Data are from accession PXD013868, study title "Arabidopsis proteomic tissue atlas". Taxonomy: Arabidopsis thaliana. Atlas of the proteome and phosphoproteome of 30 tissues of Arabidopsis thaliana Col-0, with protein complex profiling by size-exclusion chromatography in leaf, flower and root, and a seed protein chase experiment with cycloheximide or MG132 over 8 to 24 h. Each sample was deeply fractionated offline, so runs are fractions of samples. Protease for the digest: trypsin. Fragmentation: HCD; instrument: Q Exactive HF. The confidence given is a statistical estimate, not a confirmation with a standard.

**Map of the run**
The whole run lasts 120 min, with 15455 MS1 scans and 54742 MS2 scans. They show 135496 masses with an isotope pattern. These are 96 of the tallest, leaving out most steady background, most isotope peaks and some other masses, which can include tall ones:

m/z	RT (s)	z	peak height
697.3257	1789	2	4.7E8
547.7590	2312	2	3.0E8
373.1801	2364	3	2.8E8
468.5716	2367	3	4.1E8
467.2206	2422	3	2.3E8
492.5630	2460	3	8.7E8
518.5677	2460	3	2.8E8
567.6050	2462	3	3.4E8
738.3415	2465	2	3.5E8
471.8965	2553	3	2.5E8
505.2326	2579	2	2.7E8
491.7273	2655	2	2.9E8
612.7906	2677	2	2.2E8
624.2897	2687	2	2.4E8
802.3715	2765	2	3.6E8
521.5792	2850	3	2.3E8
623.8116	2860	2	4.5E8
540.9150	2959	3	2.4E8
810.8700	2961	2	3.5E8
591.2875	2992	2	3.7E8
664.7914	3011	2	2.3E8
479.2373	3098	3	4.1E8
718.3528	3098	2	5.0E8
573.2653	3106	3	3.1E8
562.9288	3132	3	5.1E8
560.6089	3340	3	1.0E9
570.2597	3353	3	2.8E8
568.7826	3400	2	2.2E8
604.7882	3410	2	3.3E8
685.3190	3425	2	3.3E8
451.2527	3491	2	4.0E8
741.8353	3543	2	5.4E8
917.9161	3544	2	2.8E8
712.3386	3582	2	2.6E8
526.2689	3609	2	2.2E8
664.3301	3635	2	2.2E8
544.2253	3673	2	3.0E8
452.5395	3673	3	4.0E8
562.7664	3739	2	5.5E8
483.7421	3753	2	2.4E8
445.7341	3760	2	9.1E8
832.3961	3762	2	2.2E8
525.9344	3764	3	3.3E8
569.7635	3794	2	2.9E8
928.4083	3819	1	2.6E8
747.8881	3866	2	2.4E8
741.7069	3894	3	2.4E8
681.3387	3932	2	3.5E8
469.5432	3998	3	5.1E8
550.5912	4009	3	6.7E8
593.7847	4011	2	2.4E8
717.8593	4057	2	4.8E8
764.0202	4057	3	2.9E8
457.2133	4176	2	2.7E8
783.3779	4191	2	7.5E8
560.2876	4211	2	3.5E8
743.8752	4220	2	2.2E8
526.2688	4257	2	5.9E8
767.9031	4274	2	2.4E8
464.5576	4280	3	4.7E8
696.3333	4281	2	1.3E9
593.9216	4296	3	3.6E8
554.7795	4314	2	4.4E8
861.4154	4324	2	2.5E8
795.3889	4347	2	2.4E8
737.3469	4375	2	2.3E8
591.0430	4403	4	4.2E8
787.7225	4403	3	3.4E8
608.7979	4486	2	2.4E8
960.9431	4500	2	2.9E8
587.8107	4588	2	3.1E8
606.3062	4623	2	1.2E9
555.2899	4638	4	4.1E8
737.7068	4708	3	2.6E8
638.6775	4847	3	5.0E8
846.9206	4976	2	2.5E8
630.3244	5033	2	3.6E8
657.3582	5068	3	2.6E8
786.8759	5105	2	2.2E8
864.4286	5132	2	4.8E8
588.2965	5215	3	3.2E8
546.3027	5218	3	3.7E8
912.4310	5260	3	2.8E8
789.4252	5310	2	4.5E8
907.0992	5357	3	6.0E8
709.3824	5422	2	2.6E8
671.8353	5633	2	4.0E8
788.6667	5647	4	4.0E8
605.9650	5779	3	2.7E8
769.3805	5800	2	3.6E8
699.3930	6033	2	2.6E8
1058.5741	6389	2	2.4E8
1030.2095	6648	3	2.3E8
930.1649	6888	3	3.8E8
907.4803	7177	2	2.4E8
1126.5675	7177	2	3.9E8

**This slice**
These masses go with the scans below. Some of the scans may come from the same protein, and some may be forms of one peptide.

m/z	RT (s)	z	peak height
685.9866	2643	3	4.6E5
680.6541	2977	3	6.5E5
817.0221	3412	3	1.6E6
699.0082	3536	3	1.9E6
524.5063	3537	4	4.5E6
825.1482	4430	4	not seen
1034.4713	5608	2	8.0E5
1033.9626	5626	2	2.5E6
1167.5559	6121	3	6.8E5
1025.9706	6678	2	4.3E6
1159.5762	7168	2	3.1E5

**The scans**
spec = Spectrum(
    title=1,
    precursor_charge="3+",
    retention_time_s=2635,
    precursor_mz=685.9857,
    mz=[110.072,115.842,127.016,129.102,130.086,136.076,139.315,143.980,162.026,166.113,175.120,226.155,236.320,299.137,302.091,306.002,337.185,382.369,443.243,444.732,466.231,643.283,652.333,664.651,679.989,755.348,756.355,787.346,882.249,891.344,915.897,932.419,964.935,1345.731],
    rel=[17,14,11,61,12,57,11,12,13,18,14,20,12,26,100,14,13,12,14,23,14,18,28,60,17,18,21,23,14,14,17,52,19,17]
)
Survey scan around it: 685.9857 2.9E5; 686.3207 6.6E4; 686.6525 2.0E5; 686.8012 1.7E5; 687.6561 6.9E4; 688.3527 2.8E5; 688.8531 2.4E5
Assignment: KPEQPM[+15.9949]YYDEGLEERR, probable, 90%
Fragment ions:
136.08,immonium Y
166.11,y2²⁺
175.12,y1
226.16,b2
337.19,b3-H2O
443.24,y3-NH3
444.73,y7²⁺
466.23,b4-NH3
643.28,y15³⁺
664.65,p-CH4SO³⁺
679.99,p-H2O³⁺
755.35,y12-CH4SO²⁺
787.35,y12²⁺
915.90,y14²⁺
932.42,b15-H2O²⁺

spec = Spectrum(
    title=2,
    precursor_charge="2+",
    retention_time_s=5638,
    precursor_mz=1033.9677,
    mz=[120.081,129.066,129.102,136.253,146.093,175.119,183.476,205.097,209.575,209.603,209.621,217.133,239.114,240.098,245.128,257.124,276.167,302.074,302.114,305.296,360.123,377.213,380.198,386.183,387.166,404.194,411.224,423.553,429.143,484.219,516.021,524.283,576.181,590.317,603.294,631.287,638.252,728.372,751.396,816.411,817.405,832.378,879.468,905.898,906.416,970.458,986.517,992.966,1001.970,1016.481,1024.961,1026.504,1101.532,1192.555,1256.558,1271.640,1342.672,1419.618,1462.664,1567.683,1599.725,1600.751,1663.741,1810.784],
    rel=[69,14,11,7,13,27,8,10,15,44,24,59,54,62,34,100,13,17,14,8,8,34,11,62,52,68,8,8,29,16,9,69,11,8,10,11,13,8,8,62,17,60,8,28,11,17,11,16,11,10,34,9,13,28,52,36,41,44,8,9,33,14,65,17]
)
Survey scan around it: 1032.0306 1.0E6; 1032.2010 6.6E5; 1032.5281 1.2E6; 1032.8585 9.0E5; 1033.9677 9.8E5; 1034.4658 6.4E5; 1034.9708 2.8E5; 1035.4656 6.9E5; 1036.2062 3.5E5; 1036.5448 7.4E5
Assignment: QQFPFYDDM[+15.9949]QNIFTTR, confident, 99%
Fragment ions:
120.08,immonium F
175.12,y1
217.13,int(FP-CO)
239.11,b2-H2O
240.10,b2-NH3
245.13,int(FP)
257.12,b2
276.17,y2
377.21,y3
386.18,b3-H2O
387.17,b3-NH3
404.19,b3
484.22,b4-NH3
524.28,y4
631.29,b5-NH3
832.38,y13²⁺
879.47,y7
905.90,y14²⁺
1001.97,p-CH4SO²⁺
1024.96,p-H2O²⁺
1026.50,y8
1192.56,y10-CH4SO
1256.56,y10
1419.62,y11
1663.74,y13

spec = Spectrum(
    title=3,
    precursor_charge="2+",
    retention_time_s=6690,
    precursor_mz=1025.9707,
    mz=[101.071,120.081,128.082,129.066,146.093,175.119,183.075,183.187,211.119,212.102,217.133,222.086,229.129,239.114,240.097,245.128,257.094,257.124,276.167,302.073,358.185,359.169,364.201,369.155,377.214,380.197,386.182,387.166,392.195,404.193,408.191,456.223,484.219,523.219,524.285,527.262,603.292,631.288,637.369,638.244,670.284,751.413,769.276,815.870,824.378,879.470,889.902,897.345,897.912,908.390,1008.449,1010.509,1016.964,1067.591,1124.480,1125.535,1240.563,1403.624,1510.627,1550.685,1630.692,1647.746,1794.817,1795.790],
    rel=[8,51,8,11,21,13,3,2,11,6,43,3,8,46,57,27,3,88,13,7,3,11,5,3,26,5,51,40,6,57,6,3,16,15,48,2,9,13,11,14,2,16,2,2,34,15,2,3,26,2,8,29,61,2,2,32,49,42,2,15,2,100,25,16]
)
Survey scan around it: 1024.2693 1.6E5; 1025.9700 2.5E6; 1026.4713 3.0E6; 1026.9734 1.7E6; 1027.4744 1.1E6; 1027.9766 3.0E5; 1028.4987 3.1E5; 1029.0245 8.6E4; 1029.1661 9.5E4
Compared with scan 2, this peptide measures about 15.99 Da lighter. Shared peaks include that scan's b2, b3, y1, y2, y3, y4 and y7. Shifted by that mass, divided by the ion's charge: that scan's y8 to 1010.51, y10 to 1240.56, y11 to 1403.62, y13 to 1647.75, y13²⁺ to 824.38.
Assignment: QQFPFYDDMQNIFTTR, confident, 99%
Fragment ions:
101.07,a1
120.08,immonium F
175.12,y1
217.13,int(FP-CO)
229.13,a2
239.11,b2-H2O
240.10,b2-NH3
245.13,int(FP)
257.12,b2
276.17,y2
377.21,y3
386.18,b3-H2O
387.17,b3-NH3
392.20,int(FPF)
404.19,b3
408.19,int(PFY)
484.22,b4-NH3
523.22,int(PFYD)
524.29,y4
631.29,b5-NH3
637.37,y5
638.24,int(PFYDD)
751.41,y6
815.87,y13-NH3²⁺
824.38,y13²⁺
879.47,y7
897.91,y14²⁺
908.39,b7-H2O
1010.51,y8
1016.96,p-H2O²⁺
1125.54,y9
1240.56,y10
1403.62,y11
1510.63,b12-NH3
1550.69,y12
1647.75,y13
1794.82,y14

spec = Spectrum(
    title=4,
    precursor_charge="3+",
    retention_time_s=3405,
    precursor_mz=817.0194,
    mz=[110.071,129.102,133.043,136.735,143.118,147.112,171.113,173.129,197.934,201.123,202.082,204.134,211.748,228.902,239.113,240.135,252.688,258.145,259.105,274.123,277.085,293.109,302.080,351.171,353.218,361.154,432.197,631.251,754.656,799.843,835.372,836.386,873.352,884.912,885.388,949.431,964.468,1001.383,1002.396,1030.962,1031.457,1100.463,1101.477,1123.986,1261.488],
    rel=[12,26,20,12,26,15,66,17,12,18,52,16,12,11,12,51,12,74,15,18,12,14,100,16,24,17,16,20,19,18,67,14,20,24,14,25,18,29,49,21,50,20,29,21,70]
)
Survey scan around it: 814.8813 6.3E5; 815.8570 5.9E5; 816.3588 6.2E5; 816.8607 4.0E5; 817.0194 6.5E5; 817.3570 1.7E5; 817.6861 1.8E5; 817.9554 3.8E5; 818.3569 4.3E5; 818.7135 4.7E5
Assignment: SNGEYEVAC[+57.0215]EHAHSC[+57.0215]C[+57.0215]VLLGR isolated at M+1, probable, 90%
Fragment ions:
110.07,immonium H
133.04,immonium C(cam)
202.08,b2
259.11,b3
799.84,y13²⁺
835.37,y14²⁺
884.91,y15²⁺
949.43,y16²⁺
964.47,y8
1030.96,y17²⁺
1031.46,y17²⁺ M+1
1100.46,b19-NH3²⁺
1123.99,y19²⁺

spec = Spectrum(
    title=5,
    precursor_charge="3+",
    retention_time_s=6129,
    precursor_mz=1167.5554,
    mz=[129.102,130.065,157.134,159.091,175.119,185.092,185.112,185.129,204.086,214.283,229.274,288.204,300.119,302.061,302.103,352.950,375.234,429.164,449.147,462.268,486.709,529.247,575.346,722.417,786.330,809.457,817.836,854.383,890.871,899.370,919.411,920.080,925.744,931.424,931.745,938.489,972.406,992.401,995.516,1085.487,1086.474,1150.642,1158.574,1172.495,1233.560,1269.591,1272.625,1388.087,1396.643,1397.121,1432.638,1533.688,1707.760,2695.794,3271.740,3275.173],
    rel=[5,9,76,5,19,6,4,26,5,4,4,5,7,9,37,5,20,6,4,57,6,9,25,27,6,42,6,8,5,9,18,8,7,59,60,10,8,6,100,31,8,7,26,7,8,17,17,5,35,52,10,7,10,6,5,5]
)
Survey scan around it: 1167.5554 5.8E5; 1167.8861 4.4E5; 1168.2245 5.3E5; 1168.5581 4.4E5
Assignment: not identified

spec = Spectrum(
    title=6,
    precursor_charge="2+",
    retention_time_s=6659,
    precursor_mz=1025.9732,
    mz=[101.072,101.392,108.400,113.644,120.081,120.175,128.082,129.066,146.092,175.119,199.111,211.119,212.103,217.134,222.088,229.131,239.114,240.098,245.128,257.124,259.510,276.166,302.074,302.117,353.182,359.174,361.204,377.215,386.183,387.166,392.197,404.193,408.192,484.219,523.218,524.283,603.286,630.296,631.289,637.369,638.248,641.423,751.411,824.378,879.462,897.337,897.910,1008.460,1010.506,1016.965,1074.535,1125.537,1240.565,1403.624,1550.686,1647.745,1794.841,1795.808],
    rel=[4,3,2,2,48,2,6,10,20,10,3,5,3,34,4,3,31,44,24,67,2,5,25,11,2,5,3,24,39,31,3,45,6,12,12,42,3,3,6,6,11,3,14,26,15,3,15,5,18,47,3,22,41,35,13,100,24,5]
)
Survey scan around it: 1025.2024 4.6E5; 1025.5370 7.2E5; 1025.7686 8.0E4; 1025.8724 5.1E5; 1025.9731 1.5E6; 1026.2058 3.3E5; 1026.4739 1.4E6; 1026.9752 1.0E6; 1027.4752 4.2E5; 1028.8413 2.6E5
Same precursor as scan 3. The peaks in common include scan 3's y8, y9, y10, y11, y12, y13, y13²⁺ and y14²⁺.
Assignment: QQFPFYDDMQNIFTTR, confident, 99%
Fragment ions:
101.07,a1
120.08,immonium F
175.12,y1
217.13,int(FP-CO)
229.13,a2
239.11,b2-H2O
240.10,b2-NH3
245.13,int(FP)
257.12,b2
276.17,y2
377.22,y3
386.18,b3-H2O
387.17,b3-NH3
392.20,int(FPF)
404.19,b3
408.19,int(PFY)
484.22,b4-NH3
523.22,int(PFYD)
524.28,y4
630.30,b5-H2O
631.29,b5-NH3
637.37,y5
638.25,int(PFYDD)
751.41,y6
824.38,y13²⁺
879.46,y7
897.91,y14²⁺
1010.51,y8
1016.97,p-H2O²⁺
1125.54,y9
1240.57,y10
1403.62,y11
1550.69,y12
1647.75,y13

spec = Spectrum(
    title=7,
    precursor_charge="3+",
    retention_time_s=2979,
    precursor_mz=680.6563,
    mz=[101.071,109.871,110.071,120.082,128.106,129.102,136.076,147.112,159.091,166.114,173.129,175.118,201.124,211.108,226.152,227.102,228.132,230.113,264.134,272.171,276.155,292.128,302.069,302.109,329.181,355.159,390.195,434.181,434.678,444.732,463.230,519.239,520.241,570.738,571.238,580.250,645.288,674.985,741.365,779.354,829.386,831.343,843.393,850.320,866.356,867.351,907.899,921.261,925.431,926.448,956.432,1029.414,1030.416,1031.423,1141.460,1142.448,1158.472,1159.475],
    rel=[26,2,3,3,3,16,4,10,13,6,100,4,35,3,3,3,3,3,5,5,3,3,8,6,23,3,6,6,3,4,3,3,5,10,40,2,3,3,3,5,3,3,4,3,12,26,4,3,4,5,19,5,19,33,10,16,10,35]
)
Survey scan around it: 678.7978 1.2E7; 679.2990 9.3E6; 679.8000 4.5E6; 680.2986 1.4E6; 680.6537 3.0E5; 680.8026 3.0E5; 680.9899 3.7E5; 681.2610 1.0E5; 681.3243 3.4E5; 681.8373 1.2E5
Against scan 1, this peptide measures about 15.99 Da lighter. The peaks in common include that scan's b2, y1, y2²⁺ and y7²⁺. Shifted by that mass, divided by the ion's charge: scan 1's y12²⁺ to 779.35, y14²⁺ to 907.90.
Assignment: KPEQPMYYDEGLEERR, probable, 90%
Fragment ions:
101.07,immonium Q
136.08,immonium Y
166.11,y2²⁺
175.12,y1
226.15,b2
444.73,y7²⁺
519.24,b8²⁺
674.99,p-NH3³⁺
779.35,y12²⁺
843.39,y13²⁺
907.90,y14²⁺
956.43,y15²⁺

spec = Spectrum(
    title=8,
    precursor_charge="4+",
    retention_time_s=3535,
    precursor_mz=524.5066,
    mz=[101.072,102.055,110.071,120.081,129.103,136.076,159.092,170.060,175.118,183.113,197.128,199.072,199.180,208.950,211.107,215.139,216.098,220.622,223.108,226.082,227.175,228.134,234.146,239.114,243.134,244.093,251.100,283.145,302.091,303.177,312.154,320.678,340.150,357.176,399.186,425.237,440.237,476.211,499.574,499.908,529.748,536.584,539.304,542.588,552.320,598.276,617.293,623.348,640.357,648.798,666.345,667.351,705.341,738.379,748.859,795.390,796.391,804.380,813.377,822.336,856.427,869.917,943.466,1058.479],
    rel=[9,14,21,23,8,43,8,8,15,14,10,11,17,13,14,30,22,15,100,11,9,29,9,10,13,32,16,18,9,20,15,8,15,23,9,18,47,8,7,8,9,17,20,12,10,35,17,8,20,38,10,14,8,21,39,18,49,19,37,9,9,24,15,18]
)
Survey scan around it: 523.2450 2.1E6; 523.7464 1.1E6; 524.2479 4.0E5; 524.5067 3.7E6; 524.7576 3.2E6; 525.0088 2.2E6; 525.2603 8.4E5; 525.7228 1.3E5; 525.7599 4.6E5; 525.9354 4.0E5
Assignment: INELESLTHDSSETVHQR, confident, 99%
Fragment ions:
101.07,immonium Q
102.06,immonium E
110.07,immonium H
175.12,y1
197.13,int(LT-H2O)
211.11,b2-NH3
215.14,int(LT)
216.10,int(NE-CO)
220.62,y3²⁺
226.08,int(NE-H2O)
228.13,b2
239.11,int(TH)
243.13,int(EL)
244.09,int(NE)
303.18,y2
320.68,y5²⁺
340.15,b3-NH3
357.18,b3
399.19,y10³⁺
440.24,y3
499.57,y13³⁺
499.91,y13³⁺ M+1
529.75,y9²⁺
539.30,y4
542.59,y14³⁺
598.28,y10²⁺
640.36,y5
648.80,y11²⁺
705.34,y12²⁺
748.86,y13²⁺
804.38,y14-H2O²⁺
813.38,y14²⁺
856.43,y7
869.92,y15²⁺
943.47,y8
1058.48,y9

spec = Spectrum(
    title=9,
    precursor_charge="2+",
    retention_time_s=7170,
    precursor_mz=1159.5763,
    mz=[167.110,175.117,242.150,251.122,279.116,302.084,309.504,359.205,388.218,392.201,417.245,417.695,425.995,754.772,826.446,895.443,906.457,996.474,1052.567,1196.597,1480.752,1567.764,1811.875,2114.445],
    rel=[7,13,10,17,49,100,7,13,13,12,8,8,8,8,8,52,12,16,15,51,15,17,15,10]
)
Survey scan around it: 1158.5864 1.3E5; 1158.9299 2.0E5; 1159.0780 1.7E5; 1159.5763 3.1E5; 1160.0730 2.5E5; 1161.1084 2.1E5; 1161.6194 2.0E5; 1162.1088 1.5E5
Assignment: MFLNPFSGNISLTPEYFSPR isolated at M+1, confident, 98%
Fragment ions:
175.12,y1
251.12,a2
279.12,b2
359.21,y3
392.20,b3
895.44,y7
906.46,y16²⁺
996.47,y8
1196.60,y10
1480.75,y13
1567.76,y14
1811.88,b16

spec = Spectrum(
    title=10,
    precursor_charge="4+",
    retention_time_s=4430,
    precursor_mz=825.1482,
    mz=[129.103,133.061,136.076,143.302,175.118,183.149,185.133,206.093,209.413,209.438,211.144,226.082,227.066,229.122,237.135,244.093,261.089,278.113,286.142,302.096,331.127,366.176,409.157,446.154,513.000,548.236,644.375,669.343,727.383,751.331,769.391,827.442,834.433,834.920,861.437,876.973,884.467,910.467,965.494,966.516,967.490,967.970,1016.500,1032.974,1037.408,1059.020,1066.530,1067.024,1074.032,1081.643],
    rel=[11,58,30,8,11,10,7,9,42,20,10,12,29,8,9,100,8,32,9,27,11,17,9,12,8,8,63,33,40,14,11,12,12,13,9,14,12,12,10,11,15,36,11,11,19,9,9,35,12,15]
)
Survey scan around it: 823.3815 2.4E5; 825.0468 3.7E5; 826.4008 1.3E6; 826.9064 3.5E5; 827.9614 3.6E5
Assignment: no reliable match

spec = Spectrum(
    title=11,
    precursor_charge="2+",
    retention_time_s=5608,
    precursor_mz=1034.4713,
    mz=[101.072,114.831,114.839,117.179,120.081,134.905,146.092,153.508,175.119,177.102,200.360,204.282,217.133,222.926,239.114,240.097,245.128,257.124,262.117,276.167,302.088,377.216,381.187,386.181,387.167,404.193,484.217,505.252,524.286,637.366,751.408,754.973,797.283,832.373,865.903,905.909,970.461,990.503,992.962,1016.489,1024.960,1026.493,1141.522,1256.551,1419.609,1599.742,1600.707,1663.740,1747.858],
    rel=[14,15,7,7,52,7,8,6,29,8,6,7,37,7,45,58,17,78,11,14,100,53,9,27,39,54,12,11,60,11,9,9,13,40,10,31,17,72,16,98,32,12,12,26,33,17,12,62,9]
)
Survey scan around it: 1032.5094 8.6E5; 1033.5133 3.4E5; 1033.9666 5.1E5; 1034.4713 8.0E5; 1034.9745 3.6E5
Assignment: QQFPFYDDM[+15.9949]QNIFTTR isolated at M+1, confident, 99%
Fragment ions:
101.07,a1
120.08,immonium F
175.12,y1
217.13,int(FP-CO)
239.11,b2-H2O
240.10,b2-NH3
245.13,int(FP)
257.12,b2
276.17,y2
377.22,y3
386.18,b3-H2O
387.17,b3-NH3
404.19,b3
484.22,b4-NH3
524.29,y4
637.37,y5
751.41,y6
832.37,y13²⁺
905.91,y14²⁺
1024.96,p-H2O²⁺
1026.49,y8
1141.52,y9
1256.55,y10
1419.61,y11
1599.74,y13-CH4SO
1663.74,y13

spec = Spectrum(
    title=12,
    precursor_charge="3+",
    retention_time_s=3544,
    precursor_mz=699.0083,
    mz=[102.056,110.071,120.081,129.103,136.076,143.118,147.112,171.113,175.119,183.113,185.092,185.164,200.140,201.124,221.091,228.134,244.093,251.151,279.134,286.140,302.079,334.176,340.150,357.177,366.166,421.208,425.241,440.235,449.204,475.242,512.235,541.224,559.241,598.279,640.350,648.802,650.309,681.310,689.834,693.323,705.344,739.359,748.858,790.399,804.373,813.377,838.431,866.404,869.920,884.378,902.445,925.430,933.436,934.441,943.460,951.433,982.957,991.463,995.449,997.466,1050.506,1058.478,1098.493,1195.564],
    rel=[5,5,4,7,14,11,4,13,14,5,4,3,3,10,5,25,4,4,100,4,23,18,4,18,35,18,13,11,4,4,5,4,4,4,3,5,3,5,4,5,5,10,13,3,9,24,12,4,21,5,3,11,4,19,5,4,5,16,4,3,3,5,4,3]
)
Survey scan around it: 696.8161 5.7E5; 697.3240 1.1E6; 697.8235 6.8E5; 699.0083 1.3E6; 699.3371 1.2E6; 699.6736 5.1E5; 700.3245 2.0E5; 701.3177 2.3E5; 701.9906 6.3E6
Same neutral mass as scan 8, at another charge and at about the same time. Shared peaks include that scan's y8, y9, y10²⁺, y11²⁺, y12²⁺, y13²⁺, y14²⁺ and y15²⁺.
Assignment: INELESLTHDSSETVHQR, confident, 99%
Fragment ions:
102.06,immonium E
110.07,immonium H
175.12,y1
200.14,a2
228.13,b2
340.15,b3-NH3
357.18,b3
440.24,y3
598.28,y10²⁺
640.35,y5
648.80,y11²⁺
693.32,p-NH3³⁺
705.34,y12²⁺
748.86,y13²⁺
804.37,y14-H2O²⁺
813.38,y14²⁺
869.92,y15²⁺
934.44,y16²⁺
943.46,y8
982.96,y17-NH3²⁺
991.46,y17²⁺
1058.48,y9

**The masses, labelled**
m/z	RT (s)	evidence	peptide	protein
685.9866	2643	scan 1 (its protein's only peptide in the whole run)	KPEQPM[+15.9949]YYDEGLEERR	Low-density receptor-like protein (F4IYH7) (rests on one peptide)
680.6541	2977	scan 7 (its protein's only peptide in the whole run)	KPEQPMYYDEGLEERR	Low-density receptor-like protein (F4IYH7) (rests on one peptide)
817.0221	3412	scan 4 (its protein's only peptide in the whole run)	SNGEYEVAC[+57.0215]EHAHSC[+57.0215]C[+57.0215]VLLGR isolated at M+1	TYW1 (rests on one peptide)
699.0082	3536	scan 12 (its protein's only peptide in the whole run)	INELESLTHDSSETVHQR	RING-finger, DEAD-like helicase, PHD and SNF2 domain-containing protein (F4II36) (rests on one peptide)
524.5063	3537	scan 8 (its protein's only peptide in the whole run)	INELESLTHDSSETVHQR	RING-finger, DEAD-like helicase, PHD and SNF2 domain-containing protein (F4II36) (rests on one peptide)
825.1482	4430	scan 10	unknown	-
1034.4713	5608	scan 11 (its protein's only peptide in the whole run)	QQFPFYDDM[+15.9949]QNIFTTR isolated at M+1	GT-3B (rests on one peptide)
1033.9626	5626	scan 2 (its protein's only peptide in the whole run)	QQFPFYDDM[+15.9949]QNIFTTR	GT-3B (rests on one peptide)
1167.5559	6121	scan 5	unknown	-
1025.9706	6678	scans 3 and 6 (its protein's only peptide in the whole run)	QQFPFYDDMQNIFTTR	GT-3B (rests on one peptide)
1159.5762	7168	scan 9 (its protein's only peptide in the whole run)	MFLNPFSGNISLTPEYFSPR isolated at M+1	RING-finger, DEAD-like helicase, PHD and SNF2 domain-containing protein (F4II36) (rests on one peptide)

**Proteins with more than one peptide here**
- Scans 8, 9 and 12: 2 peptides of RING-finger, DEAD-like helicase, PHD and SNF2 domain-containing protein (At2g40770, F4II36). These scans cover residues 335-354 and 912-929 of its 1664 residues.